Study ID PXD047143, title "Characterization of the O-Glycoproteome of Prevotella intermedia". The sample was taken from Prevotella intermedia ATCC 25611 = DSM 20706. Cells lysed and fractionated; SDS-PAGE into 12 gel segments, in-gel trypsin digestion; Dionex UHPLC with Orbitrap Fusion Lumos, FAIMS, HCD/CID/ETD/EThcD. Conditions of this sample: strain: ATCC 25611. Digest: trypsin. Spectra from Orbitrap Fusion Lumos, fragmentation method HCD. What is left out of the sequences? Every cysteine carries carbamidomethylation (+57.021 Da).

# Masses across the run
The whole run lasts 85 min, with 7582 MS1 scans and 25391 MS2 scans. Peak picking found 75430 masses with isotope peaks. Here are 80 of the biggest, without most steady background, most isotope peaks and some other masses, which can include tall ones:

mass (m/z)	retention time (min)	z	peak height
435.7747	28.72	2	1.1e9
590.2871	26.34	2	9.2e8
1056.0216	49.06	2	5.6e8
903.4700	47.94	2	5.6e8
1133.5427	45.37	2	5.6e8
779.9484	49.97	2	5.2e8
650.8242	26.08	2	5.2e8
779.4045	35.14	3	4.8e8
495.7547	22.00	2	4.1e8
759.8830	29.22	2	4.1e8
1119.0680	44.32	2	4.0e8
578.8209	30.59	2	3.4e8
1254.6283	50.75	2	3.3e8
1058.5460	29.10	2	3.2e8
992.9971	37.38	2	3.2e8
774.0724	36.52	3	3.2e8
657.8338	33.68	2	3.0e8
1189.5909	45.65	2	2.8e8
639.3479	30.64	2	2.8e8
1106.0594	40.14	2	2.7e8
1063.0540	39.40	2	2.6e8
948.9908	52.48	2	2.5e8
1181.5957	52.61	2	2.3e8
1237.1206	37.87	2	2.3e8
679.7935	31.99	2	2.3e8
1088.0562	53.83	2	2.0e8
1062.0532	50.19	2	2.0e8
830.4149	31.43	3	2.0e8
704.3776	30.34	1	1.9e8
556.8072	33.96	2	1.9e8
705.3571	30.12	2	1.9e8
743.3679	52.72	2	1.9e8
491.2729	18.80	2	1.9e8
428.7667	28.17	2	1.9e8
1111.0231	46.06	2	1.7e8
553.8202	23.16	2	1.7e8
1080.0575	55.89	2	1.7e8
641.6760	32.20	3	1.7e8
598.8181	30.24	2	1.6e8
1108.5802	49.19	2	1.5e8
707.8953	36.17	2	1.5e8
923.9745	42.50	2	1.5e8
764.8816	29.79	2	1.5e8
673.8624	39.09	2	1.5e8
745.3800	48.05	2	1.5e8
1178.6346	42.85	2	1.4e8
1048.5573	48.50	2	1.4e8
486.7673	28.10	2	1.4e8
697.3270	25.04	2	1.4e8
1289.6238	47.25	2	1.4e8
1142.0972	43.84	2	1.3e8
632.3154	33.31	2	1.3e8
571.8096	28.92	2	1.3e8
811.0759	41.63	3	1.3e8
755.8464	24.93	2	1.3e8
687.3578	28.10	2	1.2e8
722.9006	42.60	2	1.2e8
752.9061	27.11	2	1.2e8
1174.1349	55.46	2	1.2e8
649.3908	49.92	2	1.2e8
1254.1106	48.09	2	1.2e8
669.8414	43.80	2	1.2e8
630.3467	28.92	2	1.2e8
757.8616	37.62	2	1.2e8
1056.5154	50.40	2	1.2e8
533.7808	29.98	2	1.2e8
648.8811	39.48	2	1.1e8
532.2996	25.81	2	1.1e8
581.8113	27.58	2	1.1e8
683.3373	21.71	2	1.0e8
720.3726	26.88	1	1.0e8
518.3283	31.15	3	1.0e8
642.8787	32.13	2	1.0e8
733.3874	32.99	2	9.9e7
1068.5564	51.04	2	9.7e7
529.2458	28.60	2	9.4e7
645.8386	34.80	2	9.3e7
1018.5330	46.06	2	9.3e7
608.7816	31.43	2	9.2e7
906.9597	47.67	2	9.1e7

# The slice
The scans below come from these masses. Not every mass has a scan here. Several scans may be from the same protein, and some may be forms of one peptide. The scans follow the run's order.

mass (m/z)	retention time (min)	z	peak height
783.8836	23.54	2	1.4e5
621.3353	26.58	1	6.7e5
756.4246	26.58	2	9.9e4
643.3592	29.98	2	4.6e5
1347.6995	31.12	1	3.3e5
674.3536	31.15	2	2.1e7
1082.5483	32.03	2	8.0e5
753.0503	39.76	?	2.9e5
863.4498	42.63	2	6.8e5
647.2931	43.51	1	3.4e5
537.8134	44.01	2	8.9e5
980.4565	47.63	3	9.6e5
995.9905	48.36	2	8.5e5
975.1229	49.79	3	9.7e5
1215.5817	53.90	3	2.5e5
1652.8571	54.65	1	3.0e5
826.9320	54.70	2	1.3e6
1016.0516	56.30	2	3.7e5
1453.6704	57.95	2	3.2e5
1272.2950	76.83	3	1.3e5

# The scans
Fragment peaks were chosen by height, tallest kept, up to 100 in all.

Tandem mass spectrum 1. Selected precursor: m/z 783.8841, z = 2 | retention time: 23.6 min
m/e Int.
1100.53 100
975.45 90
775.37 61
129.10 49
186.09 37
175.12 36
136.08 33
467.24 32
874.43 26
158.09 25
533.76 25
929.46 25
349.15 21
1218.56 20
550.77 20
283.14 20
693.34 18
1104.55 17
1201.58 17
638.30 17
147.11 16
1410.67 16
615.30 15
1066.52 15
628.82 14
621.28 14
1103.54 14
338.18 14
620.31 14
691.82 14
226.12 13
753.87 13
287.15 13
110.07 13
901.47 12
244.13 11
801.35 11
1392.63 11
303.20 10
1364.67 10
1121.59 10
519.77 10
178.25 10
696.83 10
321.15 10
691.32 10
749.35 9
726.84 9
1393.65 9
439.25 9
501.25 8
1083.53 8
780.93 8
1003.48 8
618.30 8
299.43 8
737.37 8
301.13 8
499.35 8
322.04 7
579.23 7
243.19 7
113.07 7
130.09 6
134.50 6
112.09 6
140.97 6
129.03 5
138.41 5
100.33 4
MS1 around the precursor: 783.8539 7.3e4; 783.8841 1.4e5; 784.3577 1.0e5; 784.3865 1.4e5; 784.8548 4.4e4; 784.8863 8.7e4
What each peak is:
mz,ion
110.07,imm. H
112.09,imm. R-NH3
136.08,imm. Y
158.09,y1-NH3+
175.12,y1+
283.14,a2+
301.13,int(HY)
321.15,y2-NH3+
338.18,y2+
439.25,a3+
467.24,b3+
501.25,y3+
533.76,b8++
550.77,y8++
615.30,b9++
620.31,y9-NH3++
621.28,y4-NH3+
628.82,y9++
638.30,y4+
693.34,b5+
696.83,b10++
737.37,y5+
775.37,precursor-NH3++
874.43,y6+
901.47,a7+
929.46,b7+
1003.48,y7+
1066.52,b8+
1100.53,y8+
1392.63,b10+
Best hit: YFRPEHVHYYR
Reliability: 99%
From: Long-chain fatty acid--CoA ligase (CTM50_11715, A0A2D3NFN1)
Apparently also in the isolation window: NAYDKPEMGEEGVK (2+), giving y1+ 147.11, b2+ 186.09, y3+ 303.20, b3+ 349.15, y6+ 618.30, y7+ 749.35, y9+ 975.45, y10+ 1103.54, y11+ 1218.56

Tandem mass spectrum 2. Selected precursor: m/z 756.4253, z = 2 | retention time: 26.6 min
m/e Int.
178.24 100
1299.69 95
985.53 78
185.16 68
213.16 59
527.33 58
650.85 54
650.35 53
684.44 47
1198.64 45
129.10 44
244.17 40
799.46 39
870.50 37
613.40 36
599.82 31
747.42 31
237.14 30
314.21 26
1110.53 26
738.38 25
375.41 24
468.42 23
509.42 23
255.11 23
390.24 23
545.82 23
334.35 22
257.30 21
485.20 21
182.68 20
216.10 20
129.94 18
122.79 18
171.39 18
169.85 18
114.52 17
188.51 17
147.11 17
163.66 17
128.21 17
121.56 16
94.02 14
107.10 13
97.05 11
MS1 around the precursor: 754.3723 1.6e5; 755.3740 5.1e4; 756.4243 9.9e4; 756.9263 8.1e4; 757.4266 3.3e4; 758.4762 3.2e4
What each peak is:
mz,ion
129.10,y1-H2O+
147.11,y1+
185.16,a2+
213.16,b2+
216.10,int(TGG)
244.17,y2+
314.21,b3+
599.82,y12++
613.40,y5+
650.35,y13++
650.85,y13++ 13C
684.44,y6+
747.42,precursor-H2O++
799.46,y7+
870.50,y8+
985.53,y9+
1198.64,y12+
1299.69,y13+
Best hit: VLTGGVDAN(+0.98)ALQKPK
Reliability: 99%
From: Transcription termination factor Rho (rho, A0A2D3LNI0)

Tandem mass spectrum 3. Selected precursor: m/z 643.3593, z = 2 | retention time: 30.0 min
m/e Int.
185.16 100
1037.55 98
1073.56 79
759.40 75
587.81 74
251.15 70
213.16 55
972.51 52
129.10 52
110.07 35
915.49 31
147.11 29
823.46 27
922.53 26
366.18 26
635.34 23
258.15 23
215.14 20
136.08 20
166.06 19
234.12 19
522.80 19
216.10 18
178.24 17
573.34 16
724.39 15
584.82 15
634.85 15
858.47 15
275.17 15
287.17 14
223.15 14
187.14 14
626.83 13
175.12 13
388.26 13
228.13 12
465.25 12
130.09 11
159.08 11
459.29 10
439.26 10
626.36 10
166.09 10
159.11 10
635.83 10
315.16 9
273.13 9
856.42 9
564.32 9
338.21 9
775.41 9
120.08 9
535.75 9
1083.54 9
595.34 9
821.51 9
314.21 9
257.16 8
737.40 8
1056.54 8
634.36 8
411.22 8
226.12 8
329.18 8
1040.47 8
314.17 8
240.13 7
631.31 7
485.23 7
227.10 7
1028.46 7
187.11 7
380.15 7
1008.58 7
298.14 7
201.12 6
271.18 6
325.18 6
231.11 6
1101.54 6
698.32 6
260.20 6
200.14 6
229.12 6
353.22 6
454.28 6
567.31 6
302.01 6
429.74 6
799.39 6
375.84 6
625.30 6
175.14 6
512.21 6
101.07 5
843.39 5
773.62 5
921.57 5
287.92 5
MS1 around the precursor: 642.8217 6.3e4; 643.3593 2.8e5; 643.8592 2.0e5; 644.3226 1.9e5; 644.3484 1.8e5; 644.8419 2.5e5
Compared with scan 2, this peptide measures about 226.13 Da lighter. Shared peaks include scan 2's b2+, b3+ and y1+. Shifted by that mass: that scan's y7+ to 573.34 (y5+ here), y9+ to 759.40 (y7+ here), y12+ to 972.51 (y10+ here), y13+ to 1073.56 (y11+ here).
What each peak is:
mz,ion
101.07,imm. Q
129.10,y1-H2O+
130.09,y1-NH3+
147.11,y1+
185.16,a2+
213.16,b2+
216.10,int(TGG)
257.16,y2-H2O+
258.15,y2-NH3+
275.17,y2+
314.21,b3+
315.16,int(TGGV)
329.18,int(LTGG)
353.22,b4-H2O+
388.26,y3+
429.74,y8++
459.29,y4+
573.34,y5+
584.82,y12-H2O++
634.36,precursor-H2O++
759.40,y7+
858.47,y8+
915.49,y9+
972.51,y10+
1056.54,y11-NH3+
1073.56,y11+
Best hit: VLTGGVDANALQK
Reliability: 99%
From: Transcription termination factor Rho (rho, A0A2D3LNI0)

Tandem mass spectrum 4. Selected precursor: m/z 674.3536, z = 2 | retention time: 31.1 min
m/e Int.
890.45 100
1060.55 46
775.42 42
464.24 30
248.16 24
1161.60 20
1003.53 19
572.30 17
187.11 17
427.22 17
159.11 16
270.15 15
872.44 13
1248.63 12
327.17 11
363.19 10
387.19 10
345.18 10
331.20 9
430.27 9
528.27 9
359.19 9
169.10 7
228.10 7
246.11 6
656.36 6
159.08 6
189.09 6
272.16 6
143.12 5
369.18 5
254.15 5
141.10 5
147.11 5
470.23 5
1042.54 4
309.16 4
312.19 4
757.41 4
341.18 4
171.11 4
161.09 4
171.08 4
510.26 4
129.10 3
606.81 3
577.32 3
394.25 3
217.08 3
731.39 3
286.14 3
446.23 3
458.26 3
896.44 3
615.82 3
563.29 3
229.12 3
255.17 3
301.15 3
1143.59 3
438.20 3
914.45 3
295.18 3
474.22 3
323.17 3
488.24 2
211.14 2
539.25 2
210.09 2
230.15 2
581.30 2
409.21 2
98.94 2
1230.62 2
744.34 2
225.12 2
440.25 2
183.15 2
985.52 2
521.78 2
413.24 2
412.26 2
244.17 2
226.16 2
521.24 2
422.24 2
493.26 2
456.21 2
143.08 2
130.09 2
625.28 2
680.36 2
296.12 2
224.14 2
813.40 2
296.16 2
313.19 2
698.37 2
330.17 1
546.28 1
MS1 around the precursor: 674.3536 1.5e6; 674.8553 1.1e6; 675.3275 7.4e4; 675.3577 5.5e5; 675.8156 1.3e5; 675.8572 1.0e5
What each peak is:
mz,ion
129.10,y1-H2O+
130.09,y1-NH3+
143.12,int(GI-CO)
147.11,y1+
159.08,int(TG)
159.11,a2+
161.09,int(ST-CO)
169.10,b2-H2O+
171.08,int(ST-H2O)
171.11,int(GI)
183.15,int(PI-CO)
187.11,b2+
189.09,int(ST)
211.14,int(PI)
217.08,int(DT)
228.10,int(STG-H2O)
229.12,int(ID)
230.15,y2-H2O+
246.11,int(STG)
248.16,y2+
254.15,int(TGI-H2O)
270.15,b3-H2O+
272.16,int(TGI)
286.14,int(GID)
312.19,int(TPI)
327.17,b4-H2O+
330.17,int(IDT)
345.18,b4+
359.19,int(STGI)
363.19,y3+
387.19,int(TGID)
413.24,int(TPIT)
427.22,int(IDTP)
430.27,a5+
440.25,b5-H2O+
446.23,y4-H2O+
458.26,b5+
464.24,y4+
493.26,y9-H2O++
521.78,y10-H2O++
528.27,int(PITDT)
572.30,y11-H2O++
577.32,y5+
581.30,y11++
615.82,y12-H2O++
656.36,y6-H2O+
757.41,y7-H2O+
775.42,y7+
872.44,y8-H2O+
890.45,y8+
985.52,b10+
1003.53,y9+
1042.54,y10-H2O+
1060.55,y10+
1143.59,y11-H2O+
1161.60,y11+
1230.62,y12-H2O+
1248.63,y12+
Best hit: VSTGIDTPITDTK
Reliability: 99%
From: Peptidase (PIOMA14_II_0413, A0A0S3UN39)

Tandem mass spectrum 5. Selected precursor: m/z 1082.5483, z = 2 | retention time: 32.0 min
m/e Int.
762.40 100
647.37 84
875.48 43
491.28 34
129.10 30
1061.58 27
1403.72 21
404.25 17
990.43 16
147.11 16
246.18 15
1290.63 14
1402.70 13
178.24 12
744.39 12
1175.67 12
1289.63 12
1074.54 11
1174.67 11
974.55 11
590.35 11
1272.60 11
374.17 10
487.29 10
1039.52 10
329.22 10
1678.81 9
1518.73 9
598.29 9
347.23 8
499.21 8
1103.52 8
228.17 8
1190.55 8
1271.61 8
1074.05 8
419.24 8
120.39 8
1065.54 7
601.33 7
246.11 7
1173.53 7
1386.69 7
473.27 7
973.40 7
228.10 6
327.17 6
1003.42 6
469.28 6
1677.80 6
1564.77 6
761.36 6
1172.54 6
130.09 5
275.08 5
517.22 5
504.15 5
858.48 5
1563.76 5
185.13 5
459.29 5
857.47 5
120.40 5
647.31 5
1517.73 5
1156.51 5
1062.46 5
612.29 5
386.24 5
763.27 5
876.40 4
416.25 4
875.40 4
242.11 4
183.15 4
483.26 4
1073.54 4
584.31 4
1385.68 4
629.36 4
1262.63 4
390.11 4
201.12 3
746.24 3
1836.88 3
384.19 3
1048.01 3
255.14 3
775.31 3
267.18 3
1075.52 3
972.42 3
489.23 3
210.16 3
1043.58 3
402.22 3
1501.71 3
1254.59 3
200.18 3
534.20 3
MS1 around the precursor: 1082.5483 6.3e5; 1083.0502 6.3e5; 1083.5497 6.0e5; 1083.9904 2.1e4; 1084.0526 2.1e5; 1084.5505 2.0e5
What each peak is:
mz,ion
129.10,y1-H2O+
130.09,y1-NH3+
147.11,y1+
200.18,a2+
201.12,int(VT)
210.16,b2-H2O+
228.10,int(SGT-H2O)
228.17,b2+
246.11,int(SGT)
246.18,y2+
275.08,int(NC)
329.22,b3+
347.23,y3+
374.17,int(TSAN)
386.24,y4-H2O+
390.11,int(CND)
404.25,y4+
416.25,b4+
459.29,a5+
469.28,b5-H2O+
473.27,y5-H2O+
487.29,b5+
491.28,y5+
504.15,int(NCND)
584.31,b6-NH3+
590.35,y6+
601.33,b6+
629.36,y7-H2O+
647.37,y7+
744.39,y8-H2O+
761.36,b7+
762.40,y8+
857.47,y9-H2O+
858.48,y9-H2O+ 13C
875.40,b8+
875.48,y9+
876.40,b8+ 13C
972.42,b9-H2O+
973.40,b9-NH3+
974.55,y10+
990.43,b9+
1043.58,y11-H2O+
1061.58,y11+
1073.54,precursor-H2O++
1074.05,precursor-NH3++
1074.54,precursor-NH3++ 13C
1075.52,a10+
1103.52,b10+
1172.54,b11-H2O+
1173.53,b11-NH3+
1174.67,y12+
1175.67,y12+ 13C
1190.55,b11+
1271.61,b12-H2O+
1272.60,b12-H2O+ 13C
1289.63,b12+
1290.63,b12+ 13C
1385.68,b13-NH3+
1402.70,b13+
1517.73,b14+
1563.76,y15+
1564.77,y15+ 13C
1677.80,y16+
1678.81,y16+ 13C
Best hit: KVTSANCNDLSVIN(+0.98)GVSGTVK
Reliability: 99%
From: a variant or close relative of Peptidase (PIOMA14_II_0413, A0A0S3UN39)

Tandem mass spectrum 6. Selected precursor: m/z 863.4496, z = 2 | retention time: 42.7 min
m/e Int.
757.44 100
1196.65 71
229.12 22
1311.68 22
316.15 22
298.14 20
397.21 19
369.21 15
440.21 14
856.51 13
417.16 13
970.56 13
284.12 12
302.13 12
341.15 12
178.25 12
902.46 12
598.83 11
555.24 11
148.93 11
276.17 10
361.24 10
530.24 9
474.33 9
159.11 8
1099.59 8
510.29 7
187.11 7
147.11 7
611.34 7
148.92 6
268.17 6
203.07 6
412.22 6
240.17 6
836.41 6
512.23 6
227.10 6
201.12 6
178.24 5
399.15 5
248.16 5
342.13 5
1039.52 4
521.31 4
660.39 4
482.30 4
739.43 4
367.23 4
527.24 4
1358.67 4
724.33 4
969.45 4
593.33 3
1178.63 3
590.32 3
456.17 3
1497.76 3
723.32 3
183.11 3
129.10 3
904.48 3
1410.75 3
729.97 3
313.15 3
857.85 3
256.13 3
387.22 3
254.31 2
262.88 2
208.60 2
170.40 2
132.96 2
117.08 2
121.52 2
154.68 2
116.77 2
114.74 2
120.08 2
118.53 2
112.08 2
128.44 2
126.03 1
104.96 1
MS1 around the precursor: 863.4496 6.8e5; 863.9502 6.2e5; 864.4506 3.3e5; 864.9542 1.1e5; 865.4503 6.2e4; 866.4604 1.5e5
What each peak is:
mz,ion
129.10,y1-H2O+
147.11,y1+
159.11,int(SV-CO)
187.11,int(SV)
201.12,a2+
203.07,int(DS)
227.10,int(PE)
229.12,b2+
248.16,y2+
284.12,int(PGE)
298.14,b3-H2O+
302.13,int(DSV)
316.15,b3+
341.15,int(PEN)
342.13,int(DPE)
361.24,y3+
397.21,b4-H2O+
417.16,int(DSVD)
440.21,int(PENV)
456.17,int(DPEN)
474.33,y4+
510.29,int(PGEIL)
512.23,b5-H2O+
530.24,b5+
590.32,y11-NH3++
598.83,y11++
611.34,int(PGEILT)
660.39,y6+
739.43,y7-H2O+
757.44,y7+
856.51,y8+
969.45,b9+
970.56,y9+
1099.59,y10+
1178.63,y11-H2O+
1196.65,y11+
1311.68,y12+
1410.75,y13+
Best hit: IDSVDPENVPGEILTK
Reliability: 99%
From: Long-chain fatty acid--CoA ligase (CTM50_11715, A0A2D3NFN1)

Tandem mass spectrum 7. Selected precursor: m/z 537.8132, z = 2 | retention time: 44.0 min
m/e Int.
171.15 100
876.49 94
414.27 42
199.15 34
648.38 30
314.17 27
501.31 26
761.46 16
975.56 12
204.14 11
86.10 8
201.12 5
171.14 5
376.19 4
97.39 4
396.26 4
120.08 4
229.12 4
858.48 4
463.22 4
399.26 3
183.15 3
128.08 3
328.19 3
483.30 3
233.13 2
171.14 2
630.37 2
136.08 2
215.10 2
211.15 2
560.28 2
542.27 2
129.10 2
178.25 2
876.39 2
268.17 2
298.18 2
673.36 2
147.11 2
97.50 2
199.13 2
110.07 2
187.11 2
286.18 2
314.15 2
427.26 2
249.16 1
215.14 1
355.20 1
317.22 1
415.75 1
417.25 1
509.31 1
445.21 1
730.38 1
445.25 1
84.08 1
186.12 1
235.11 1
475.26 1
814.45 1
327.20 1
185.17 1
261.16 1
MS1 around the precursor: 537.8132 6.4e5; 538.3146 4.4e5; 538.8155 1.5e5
What each peak is:
mz,ion
84.08,imm. K-NH3
86.10,imm. L/I
120.08,imm. F
129.10,y1-H2O+
147.11,y1+
171.15,a2+
183.15,int(PI-CO)
186.12,y2-H2O+
187.11,y2-NH3+
199.15,b2+
201.12,int(DL-CO)
204.14,y2+
211.15,int(PI)
215.10,int(VD)
229.12,int(DL)
235.11,int(FS)
261.16,int(LF)
268.17,int(PIG)
286.18,a3+
298.18,int(SPI)
314.17,b3+
317.22,y3+
328.19,int(VDL)
355.20,int(SPIG)
376.19,int(DLF)
396.26,y4-H2O+
399.26,a4+
414.27,y4+
427.26,b4+
445.25,int(LFSP)
463.22,int(DLFS)
475.26,int(VDLF)
483.30,y5-H2O+
501.31,y5+
630.37,y6-H2O+
648.38,y6+
761.46,y7+
858.48,y8-H2O+
876.49,y8+
975.56,y9+
Best hit: VVDLFSPIGK
Reliability: 99%
From: Transcription termination factor Rho (rho, A0A2D3LNI0)

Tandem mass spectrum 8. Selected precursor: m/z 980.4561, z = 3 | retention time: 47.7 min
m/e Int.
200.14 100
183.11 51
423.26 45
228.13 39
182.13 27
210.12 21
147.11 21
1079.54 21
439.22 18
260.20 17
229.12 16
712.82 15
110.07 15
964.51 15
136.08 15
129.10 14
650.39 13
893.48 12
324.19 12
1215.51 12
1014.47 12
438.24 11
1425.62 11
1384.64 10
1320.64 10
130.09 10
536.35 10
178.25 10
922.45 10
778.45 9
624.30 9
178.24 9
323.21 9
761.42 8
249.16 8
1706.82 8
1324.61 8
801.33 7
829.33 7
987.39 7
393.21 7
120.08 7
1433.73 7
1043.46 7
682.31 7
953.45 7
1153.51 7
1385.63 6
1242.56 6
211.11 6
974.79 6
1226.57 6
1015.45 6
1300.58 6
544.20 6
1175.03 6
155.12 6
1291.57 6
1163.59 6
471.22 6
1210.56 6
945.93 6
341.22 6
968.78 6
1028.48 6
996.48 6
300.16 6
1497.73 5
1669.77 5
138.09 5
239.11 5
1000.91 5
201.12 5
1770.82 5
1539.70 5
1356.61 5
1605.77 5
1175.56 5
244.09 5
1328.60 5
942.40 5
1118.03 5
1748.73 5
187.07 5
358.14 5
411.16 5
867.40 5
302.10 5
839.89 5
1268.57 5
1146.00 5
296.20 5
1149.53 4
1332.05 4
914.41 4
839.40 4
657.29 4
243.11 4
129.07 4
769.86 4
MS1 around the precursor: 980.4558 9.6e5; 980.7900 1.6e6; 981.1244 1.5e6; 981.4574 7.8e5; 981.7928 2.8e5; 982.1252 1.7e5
What each peak is:
mz,ion
110.07,imm. H
120.08,imm. F
129.10,y1-H2O+
130.09,y1-NH3+
136.08,imm. Y
147.11,y1+
187.07,int(DA)
200.14,a2+
201.12,int(LD-CO)
210.12,b2-H2O+
211.11,b2-NH3+
228.13,b2+
229.12,int(LD)
239.11,int(HT)
243.11,int(QN)
244.09,int(DQ)
260.20,y2+
300.16,int(LDA)
302.10,int(DAD)
323.21,b3-H2O+
324.19,b3-NH3+
341.22,b3+
358.14,int(DQN)
411.16,int(HTGD)
423.26,y3+
438.24,b4-H2O+
439.22,b4-NH3+
471.22,int(DQNI)
536.35,y4+
624.30,b6-H2O+
650.39,y5+
682.31,b7-NH3+
712.82,b13-H2O++
761.42,y6-NH3+
778.45,y6+
867.40,b8-H2O+
893.48,y7+
945.93,y17-NH3++
964.51,y8+
1014.47,b9-H2O+
1015.45,b9-NH3+
1079.54,y9+
1149.53,y20++
1210.56,y22-CH4SO++
1226.57,y10+
1242.56,y22++
1291.57,y23-NH3++
1320.64,y12-CH4SO+
1356.61,y24++
1384.64,y12+
1425.62,b13-NH3+
1433.73,y13-CH4SO+
1497.73,y13+
1669.77,y15+
1706.82,y16-CH4SO+
1770.82,y16+
Best hit: QVLDADGWFHTGDLGTM(+15.99)DADQNIYIK
Reliability: 99%
From: Long-chain fatty acid--CoA ligase (CTM50_11715, A0A2D3NFN1)

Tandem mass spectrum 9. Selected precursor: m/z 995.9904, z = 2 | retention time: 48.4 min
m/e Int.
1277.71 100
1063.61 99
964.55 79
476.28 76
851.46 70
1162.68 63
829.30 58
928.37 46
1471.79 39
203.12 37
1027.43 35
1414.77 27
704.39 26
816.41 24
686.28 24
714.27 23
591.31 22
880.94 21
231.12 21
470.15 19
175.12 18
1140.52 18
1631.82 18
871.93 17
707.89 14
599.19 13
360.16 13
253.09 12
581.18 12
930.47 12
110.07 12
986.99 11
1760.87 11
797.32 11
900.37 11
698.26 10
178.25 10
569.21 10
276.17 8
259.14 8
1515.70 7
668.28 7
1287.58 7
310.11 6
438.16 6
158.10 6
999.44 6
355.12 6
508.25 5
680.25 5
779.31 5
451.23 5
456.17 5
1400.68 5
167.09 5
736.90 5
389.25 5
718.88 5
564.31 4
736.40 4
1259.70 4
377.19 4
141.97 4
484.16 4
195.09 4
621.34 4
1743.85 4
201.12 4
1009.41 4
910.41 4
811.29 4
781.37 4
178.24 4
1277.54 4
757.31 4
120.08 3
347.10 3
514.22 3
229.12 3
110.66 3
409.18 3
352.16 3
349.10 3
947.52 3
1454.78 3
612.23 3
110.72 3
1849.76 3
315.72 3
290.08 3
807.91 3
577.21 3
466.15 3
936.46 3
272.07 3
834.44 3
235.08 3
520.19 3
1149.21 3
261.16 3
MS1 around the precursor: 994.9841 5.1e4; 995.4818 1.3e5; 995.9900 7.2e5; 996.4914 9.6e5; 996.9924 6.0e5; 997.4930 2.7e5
What each peak is:
mz,ion
110.07,imm. H
120.08,imm. F
167.09,int(GH-CO)
175.12,y1+
195.09,int(GH)
201.12,int(SI)
203.12,a2+
229.12,int(VE)
231.12,b2+
253.09,int(HD)
259.14,y2-NH3+
261.16,int(IF)
272.07,int(EC-H2O)
276.17,y2+
290.08,int(EC)
310.11,int(GHD)
347.10,int(ECG)
352.16,int(HDV)
355.12,int(CGH)
360.16,b3+
389.25,y3+
409.18,int(GHDV)
451.23,int(HDVV)
470.15,int(CGHD)
476.28,y4+
484.16,int(ECGH)
514.22,b9++
520.19,b4+
577.21,b5+
591.31,y5+
686.28,a6+
704.39,y6+
707.89,y12++
714.27,b6+
736.40,y13++
736.90,y13++ 13C
807.91,y14-NH3++
811.29,b7-H2O+
816.41,y14++
829.30,b7+
834.44,y7-NH3+
851.46,y7+
871.93,y15-H2O++
880.94,y15++
900.37,a8+
928.37,b8+
930.47,y16++
947.52,y8-NH3+
964.55,y8+
986.99,precursor-H2O++
999.44,a9+
1009.41,b9-H2O+
1027.43,b9+
1063.61,y9+
1140.52,b10+
1162.68,y10+
1259.70,y11-H2O+
1277.71,y11+
1287.58,b11+
1400.68,b12+
1414.77,y12+
1471.79,y13+
1515.70,b13+
1631.82,y14+
1743.85,y15-NH3+
1760.87,y15+
Best hit: MVECGHDVVIFLDSITR
Reliability: 99%
From: Transcription termination factor Rho (rho, A0A2D3LNI0)

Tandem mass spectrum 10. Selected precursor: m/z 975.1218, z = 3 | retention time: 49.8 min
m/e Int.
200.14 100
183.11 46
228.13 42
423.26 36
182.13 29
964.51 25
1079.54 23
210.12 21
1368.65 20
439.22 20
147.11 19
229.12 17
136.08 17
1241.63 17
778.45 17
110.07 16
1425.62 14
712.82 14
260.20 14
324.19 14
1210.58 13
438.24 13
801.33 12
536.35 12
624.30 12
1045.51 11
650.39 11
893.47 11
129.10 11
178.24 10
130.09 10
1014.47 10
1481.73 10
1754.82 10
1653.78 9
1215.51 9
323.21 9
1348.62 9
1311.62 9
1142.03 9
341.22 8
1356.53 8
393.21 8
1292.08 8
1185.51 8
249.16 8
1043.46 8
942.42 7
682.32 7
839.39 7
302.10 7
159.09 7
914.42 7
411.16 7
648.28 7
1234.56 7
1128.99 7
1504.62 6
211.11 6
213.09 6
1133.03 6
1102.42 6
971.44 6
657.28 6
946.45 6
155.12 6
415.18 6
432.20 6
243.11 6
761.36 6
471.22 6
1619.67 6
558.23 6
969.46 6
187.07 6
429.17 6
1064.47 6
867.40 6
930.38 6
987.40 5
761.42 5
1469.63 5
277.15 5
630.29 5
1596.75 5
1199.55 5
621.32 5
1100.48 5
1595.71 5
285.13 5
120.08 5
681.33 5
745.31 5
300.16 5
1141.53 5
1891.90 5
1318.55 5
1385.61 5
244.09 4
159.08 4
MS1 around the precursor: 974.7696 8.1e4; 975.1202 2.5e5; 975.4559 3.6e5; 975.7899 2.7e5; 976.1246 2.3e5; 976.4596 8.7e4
Compared with scan 8, this peptide measures about 16.00 Da lighter. Recurring here: that scan's y2+, y3+, y4+, y5+, y6+, y7+, y8+ and y9+. Shifted by that mass: scan 8's y10+ to 1210.58, y12+ to 1368.65, y13+ to 1481.73, y15+ to 1653.78, y16+ to 1754.82.
What each peak is:
mz,ion
110.07,imm. H
120.08,imm. F
129.10,y1-H2O+
130.09,y1-NH3+
136.08,imm. Y
147.11,y1+
159.08,int(TG)
159.09,imm. W
187.07,int(DA)
200.14,a2+
210.12,b2-H2O+
211.11,b2-NH3+
228.13,b2+
229.12,int(LD)
243.11,int(QN)
244.09,int(DQ)
249.16,int(IY-CO)
260.20,y2+
277.15,int(IY)
285.13,int(FH)
300.16,int(LDA)
302.10,int(DAD)
323.21,b3-H2O+
324.19,b3-NH3+
341.22,b3+
411.16,int(HTGD)
415.18,int(LDAD)
423.26,y3+
429.17,int(ADQN)
438.24,b4-H2O+
439.22,b4-NH3+
471.22,int(DQNI)
536.35,y4+
624.30,b6-H2O+
650.39,y5+
681.33,b7-H2O+
712.82,b13-H2O++
761.42,y6-NH3+
778.45,y6+
867.40,b8-H2O+
893.47,y7+
946.45,y17++
964.51,y8+
969.46,precursor-NH3+++
971.44,b18-H2O++
1014.47,b9-H2O+
1064.47,b20-H2O++
1079.54,y9+
1133.03,y20-NH3++
1141.53,y20++
1142.03,y20++ 13C
1185.51,b22-H2O++
1210.58,y10+
1234.56,y22++
1292.08,y23++
1311.62,y11+
1348.62,y24++
1368.65,y12+
1425.62,b13-NH3+
1481.73,y13+
1595.71,b15-NH3+
1596.75,y14+
1653.78,y15+
1754.82,y16+
1891.90,y17+
Best hit: QVLDADGWFHTGDLGTMDADQNIYIK
Reliability: 99%
From: Long-chain fatty acid--CoA ligase (CTM50_11715, A0A2D3NFN1)

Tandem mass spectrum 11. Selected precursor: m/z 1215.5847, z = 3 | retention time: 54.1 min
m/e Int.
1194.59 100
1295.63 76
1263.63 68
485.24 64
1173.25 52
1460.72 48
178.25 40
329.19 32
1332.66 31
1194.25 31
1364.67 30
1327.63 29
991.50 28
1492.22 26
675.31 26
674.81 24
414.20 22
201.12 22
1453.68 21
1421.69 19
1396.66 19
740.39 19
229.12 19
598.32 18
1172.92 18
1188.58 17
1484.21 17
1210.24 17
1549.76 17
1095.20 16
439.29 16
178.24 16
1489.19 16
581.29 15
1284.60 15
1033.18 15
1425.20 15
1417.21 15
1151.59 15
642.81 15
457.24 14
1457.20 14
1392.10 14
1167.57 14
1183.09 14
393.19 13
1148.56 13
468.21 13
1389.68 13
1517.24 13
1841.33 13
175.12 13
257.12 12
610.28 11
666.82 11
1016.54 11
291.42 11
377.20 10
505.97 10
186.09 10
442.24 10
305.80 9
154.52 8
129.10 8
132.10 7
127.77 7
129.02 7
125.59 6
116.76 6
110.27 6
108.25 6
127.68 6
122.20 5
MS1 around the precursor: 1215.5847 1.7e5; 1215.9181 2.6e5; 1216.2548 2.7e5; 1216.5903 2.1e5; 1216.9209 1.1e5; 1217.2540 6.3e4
What each peak is:
mz,ion
175.12,y1+
201.12,a2+
229.12,b2+
257.12,int(ANA)
329.19,y3-CH4SO+
393.19,y3+
414.20,b4+
457.24,a5+
468.21,b5-NH3+
485.24,b5+
581.29,b6-NH3+
598.32,b6+
642.81,y11-CH4SO++
674.81,y11++
675.31,y11++ 13C
740.39,b8+
991.50,b10+
1194.25,precursor-CH4SO+++
1194.59,precursor-CH4SO+++ 13C
1295.63,y22-CH4SO++
1327.63,y22++
Best hit: DIANAIAANHPEAYLMM(+15.99)LLIDERPEEVTDM(+15.99)AR
Reliability: 35%
Competing matches: DIANAIAANHPEAYLM(+15.99)MLLIDERPEEVTDM(+15.99)AR 35%; DIANAIAANHPEAYLM(+15.99)M(+15.99)LLIDERPEEVTDMAR 20%
From: Transcription termination factor Rho (rho, A0A2D3LNI0)

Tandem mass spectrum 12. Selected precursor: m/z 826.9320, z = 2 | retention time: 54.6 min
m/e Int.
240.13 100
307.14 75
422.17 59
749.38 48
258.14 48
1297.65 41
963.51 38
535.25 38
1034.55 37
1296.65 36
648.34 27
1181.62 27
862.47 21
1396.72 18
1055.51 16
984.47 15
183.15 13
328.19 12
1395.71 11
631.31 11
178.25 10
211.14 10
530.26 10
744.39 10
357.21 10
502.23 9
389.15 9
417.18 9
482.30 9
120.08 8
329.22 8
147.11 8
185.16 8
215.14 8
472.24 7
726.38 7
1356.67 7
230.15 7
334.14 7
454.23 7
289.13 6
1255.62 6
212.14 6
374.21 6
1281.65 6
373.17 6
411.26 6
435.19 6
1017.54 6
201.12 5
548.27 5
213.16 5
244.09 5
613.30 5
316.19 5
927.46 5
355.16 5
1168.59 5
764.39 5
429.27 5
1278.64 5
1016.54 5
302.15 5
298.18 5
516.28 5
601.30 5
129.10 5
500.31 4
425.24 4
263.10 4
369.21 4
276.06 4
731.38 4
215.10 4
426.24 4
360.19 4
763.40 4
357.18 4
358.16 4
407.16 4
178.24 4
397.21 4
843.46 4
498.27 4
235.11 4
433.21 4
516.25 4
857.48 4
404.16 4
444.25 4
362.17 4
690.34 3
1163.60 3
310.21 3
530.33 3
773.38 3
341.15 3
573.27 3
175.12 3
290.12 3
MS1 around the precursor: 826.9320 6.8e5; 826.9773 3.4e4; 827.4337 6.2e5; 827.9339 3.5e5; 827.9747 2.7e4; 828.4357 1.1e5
What each peak is:
mz,ion
120.08,imm. F
129.10,y1-H2O+
147.11,y1+
185.16,int(IV-CO)
201.12,int(SI)
213.16,int(IV)
215.10,int(VD)
215.14,int(TL)
230.15,a3+
235.11,int(DF-CO)
240.13,b3-H2O+
258.14,b3+
263.10,int(DF)
276.06,int(DC)
289.13,y2-H2O+
290.12,y2-NH3+
298.18,int(TLT-H2O)
307.14,y2+
316.19,int(TLT)
328.19,int(IVD)
329.22,a4+
334.14,int(DFA)
357.21,b4+
362.17,int(VDF)
389.15,int(IDC)
404.16,y3-H2O+
422.17,y3+
429.27,int(TLTL)
433.21,int(VDFA)
435.19,int(DFAT)
444.25,a5+
454.23,b5-H2O+
472.24,b5+
502.23,int(LIDC)
535.25,y4+
601.30,b6-H2O+
631.31,y5-NH3+
648.34,y5+
690.34,b7+
731.38,y6-H2O+
749.38,y6+
773.38,b8-H2O+
862.47,y7+
963.51,y8+
1016.54,y9-H2O+
1017.54,y9-H2O+ 13C
1034.55,y9+
1163.60,y10-H2O+
1181.62,y10+
1278.64,y11-H2O+
1296.65,y11+
1297.65,y11+ 13C
1395.71,y12+
Best hit: GSIVDFATLTLIDCK
Reliability: 99%
From: Peptidase (PIOMA14_II_0413, A0A0S3UN39)

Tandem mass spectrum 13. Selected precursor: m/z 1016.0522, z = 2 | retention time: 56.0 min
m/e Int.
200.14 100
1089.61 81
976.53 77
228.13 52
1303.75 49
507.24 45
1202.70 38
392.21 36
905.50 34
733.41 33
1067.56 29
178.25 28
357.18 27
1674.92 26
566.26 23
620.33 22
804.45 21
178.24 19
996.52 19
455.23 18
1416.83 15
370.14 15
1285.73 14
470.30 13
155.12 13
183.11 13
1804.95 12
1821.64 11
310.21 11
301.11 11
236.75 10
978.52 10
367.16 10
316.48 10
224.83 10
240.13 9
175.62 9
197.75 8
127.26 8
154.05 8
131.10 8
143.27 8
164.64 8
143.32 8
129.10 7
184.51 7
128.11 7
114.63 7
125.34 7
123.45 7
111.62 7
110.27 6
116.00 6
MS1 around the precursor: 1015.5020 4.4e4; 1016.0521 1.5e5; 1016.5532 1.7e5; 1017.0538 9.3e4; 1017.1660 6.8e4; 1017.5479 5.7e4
What each peak is:
mz,ion
129.10,y1-H2O+
200.14,a2+
228.13,b2+
301.11,int(EGGG)
357.18,b3+
392.21,y4+
507.24,y5+
620.33,y6+
733.41,y7+
804.45,y8+
905.50,y9+
976.53,y10+
1089.61,y11+
1202.70,y12+
1285.73,y13-H2O+
1303.75,y13+
1416.83,y14+
1674.92,y18+
Best hit: NIEGGGSLTIIATALIDTGSK
Reliability: 99%
From: Transcription termination factor Rho (rho, A0A2D3LNI0)

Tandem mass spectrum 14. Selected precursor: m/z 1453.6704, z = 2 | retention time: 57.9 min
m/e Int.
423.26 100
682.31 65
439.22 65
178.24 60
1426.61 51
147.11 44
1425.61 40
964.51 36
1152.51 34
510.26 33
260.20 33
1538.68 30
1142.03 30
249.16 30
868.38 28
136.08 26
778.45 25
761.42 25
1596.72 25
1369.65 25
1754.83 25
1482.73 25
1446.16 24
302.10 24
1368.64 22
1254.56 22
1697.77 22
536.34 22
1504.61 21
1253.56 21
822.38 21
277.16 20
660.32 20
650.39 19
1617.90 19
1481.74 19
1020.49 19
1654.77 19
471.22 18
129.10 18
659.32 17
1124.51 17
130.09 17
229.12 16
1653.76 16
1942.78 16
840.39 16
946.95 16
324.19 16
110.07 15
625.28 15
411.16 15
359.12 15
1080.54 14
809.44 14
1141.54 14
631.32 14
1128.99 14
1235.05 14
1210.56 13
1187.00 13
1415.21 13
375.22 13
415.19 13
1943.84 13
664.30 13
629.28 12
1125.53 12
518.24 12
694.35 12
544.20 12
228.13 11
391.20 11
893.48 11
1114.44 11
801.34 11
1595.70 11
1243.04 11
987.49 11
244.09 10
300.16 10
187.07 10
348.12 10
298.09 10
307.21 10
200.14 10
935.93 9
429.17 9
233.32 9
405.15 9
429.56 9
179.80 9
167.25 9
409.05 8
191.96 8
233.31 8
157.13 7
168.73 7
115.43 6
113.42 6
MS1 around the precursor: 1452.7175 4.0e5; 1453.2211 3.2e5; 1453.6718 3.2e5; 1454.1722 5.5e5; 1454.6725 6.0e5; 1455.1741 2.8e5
Compared with scan 10, the neutral mass is about 17.02 Da lighter. Recurring here: that scan's y5+, y6+, y7+, y8+, y12+, y13+, y16+ and y20++.
What each peak is:
mz,ion
110.07,imm. H
129.10,y1-H2O+
130.09,y1-NH3+
136.08,imm. Y
147.11,y1+
187.07,int(DA)
200.14,int(NI-CO)
228.13,int(NI)
229.12,int(LD)
244.09,int(DQ)
249.16,int(IY-CO)
260.20,y2+
277.16,int(IY)
300.16,int(LDA)
302.10,int(DAD)
324.19,b3+
348.12,int(TMD)
359.12,int(DADG)
391.20,int(NIY)
405.15,int(GTMD)
411.16,int(HTGD)
415.19,int(LDAD)
423.26,y3+
429.17,int(ADQN)
439.22,b4+
471.22,int(DQNI)
510.26,b5+
536.34,y4+
625.28,b6+
650.39,y5+
664.30,b7-H2O+
682.31,b7+
761.42,y6-NH3+
778.45,y6+
840.39,a8+
868.38,b8+
893.48,y7+
964.51,y8+
1128.99,b21++
1141.54,y20++
1142.03,y20++ 13C
1152.51,b10+
1253.56,b11+
1254.56,b11+ 13C
1368.64,y12+
1369.65,y12+ 13C
1425.61,b13+
1426.61,b13+ 13C
1481.74,y13+
1482.73,y13+ 13C
1538.68,b14+
1595.70,b15+
1754.83,y16+
Best hit: (-17.03)-QVLDADGWFHTGDLGTMDADQNIYIK
Reliability: 99%
From: Long-chain fatty acid--CoA ligase (CTM50_11715, A0A2D3NFN1)

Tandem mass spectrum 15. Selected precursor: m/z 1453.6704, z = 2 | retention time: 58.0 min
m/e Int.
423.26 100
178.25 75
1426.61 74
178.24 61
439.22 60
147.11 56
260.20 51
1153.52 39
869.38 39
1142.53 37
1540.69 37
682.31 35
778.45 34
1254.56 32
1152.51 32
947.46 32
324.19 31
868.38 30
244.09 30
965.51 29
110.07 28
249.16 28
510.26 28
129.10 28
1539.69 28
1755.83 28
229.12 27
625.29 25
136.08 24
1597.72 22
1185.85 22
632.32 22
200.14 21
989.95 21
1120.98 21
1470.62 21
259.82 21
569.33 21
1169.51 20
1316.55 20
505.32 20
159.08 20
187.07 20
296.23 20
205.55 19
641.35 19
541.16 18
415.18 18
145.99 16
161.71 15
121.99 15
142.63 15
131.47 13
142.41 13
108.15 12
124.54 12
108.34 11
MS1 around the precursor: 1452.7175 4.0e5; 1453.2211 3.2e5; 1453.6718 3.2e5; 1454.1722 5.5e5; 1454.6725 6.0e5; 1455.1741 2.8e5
Same precursor as scan 14 and at about the same time. The peaks in common include scan 14's b6+, b7+, b8+, b10+, y1+, y2+, y3+ and y6+.
What each peak is:
mz,ion
110.07,imm. H
129.10,y1-H2O+
136.08,imm. Y
147.11,y1+
244.09,int(ADG)
260.20,y2+
324.19,b3+
415.18,int(LDAD)
423.26,y3+
439.22,b4+
510.26,b5+
625.29,b6+
682.31,b7+
778.45,y6+
868.38,b8+
1152.51,b10+
1153.52,b10+ 13C
Best hit: (-17.03)-QVLDADGWFHTGDLGTMDADQNIYIK
Reliability: 90%
From: Long-chain fatty acid--CoA ligase (CTM50_11715, A0A2D3NFN1)

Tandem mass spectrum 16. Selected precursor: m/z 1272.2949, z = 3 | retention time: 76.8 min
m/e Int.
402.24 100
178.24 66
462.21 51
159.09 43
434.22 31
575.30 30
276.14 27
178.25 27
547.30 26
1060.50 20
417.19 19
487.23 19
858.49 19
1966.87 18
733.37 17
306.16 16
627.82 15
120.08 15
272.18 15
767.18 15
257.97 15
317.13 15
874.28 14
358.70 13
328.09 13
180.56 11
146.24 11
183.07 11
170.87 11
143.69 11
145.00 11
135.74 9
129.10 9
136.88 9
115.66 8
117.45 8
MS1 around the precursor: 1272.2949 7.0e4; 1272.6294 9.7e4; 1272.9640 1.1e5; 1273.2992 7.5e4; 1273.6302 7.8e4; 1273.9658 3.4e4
What each peak is:
mz,ion
120.08,imm. F
129.10,y1-H2O+
159.09,imm. W
276.14,b3+
317.13,int(VCG)
402.24,y4+
434.22,a4+
462.21,b4+
547.30,a5+
575.30,b5+
858.49,b8+
1060.50,y9+
Best hit: GAFWIIAVCGVVAFVLFFTWFAHDMHFQDPGTK
Reliability: 60%
From: MotA/TolQ/ExbB proton channel family protein (CLI71_07610, A0A0H5B5E1), if the peptide is right

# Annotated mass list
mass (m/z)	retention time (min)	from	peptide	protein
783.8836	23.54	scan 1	YFRPEHVHYYR	Long-chain fatty acid--CoA ligase (A0A2D3NFN1)
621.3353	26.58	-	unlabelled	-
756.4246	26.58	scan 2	VLTGGVDAN(+0.98)ALQKPK	rho
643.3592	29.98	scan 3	VLTGGVDANALQK	rho
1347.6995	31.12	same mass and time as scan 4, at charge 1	VSTGIDTPITDTK	Peptidase (A0A0S3UN39)
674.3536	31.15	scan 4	VSTGIDTPITDTK	Peptidase (A0A0S3UN39)
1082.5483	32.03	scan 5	KVTSANCNDLSVIN(+0.98)GVSGTVK	a variant or close relative of Peptidase (A0A0S3UN39)
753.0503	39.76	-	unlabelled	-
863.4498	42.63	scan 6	IDSVDPENVPGEILTK	Long-chain fatty acid--CoA ligase (A0A2D3NFN1)
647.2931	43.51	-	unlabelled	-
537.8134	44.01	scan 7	VVDLFSPIGK	rho
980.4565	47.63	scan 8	QVLDADGWFHTGDLGTM(+15.99)DADQNIYIK	Long-chain fatty acid--CoA ligase (A0A2D3NFN1)
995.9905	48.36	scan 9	MVECGHDVVIFLDSITR	rho
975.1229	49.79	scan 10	QVLDADGWFHTGDLGTMDADQNIYIK	Long-chain fatty acid--CoA ligase (A0A2D3NFN1)
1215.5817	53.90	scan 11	DIANAIAANHPEAYLMM(+15.99)LLIDERPEEVTDM(+15.99)AR (site uncertain)	rho
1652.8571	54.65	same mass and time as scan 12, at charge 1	GSIVDFATLTLIDCK	Peptidase (A0A0S3UN39)
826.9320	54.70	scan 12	GSIVDFATLTLIDCK	Peptidase (A0A0S3UN39)
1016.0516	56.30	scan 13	NIEGGGSLTIIATALIDTGSK	rho
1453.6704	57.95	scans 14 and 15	(-17.03)-QVLDADGWFHTGDLGTMDADQNIYIK	Long-chain fatty acid--CoA ligase (A0A2D3NFN1)
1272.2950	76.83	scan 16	GAFWIIAVCGVVAFVLFFTWFAHDMHFQDPGTK (uncertain)	MotA/TolQ/ExbB proton channel family protein (A0A0H5B5E1), if the peptide is right

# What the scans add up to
- Scans 1, 6, 8, 10, 14 and 15: 3 peptides of Long-chain fatty acid--CoA ligase (CTM50_11715, A0A2D3NFN1). These scans cover residues 162-172, 388-403 and 420-445 of its 553 residues.
- Scans 2, 3, 7, 9, 11 and 13: 6 peptides of Transcription termination factor Rho (rho, A0A2D3LNI0). These scans cover residues 422-431, 451-482, 514-530, 545-559 and 567-587 of its 679 residues.
- Scans 4, 5 and 12: 3 peptides of Peptidase (PIOMA14_II_0413, A0A0S3UN39) or of its close relatives.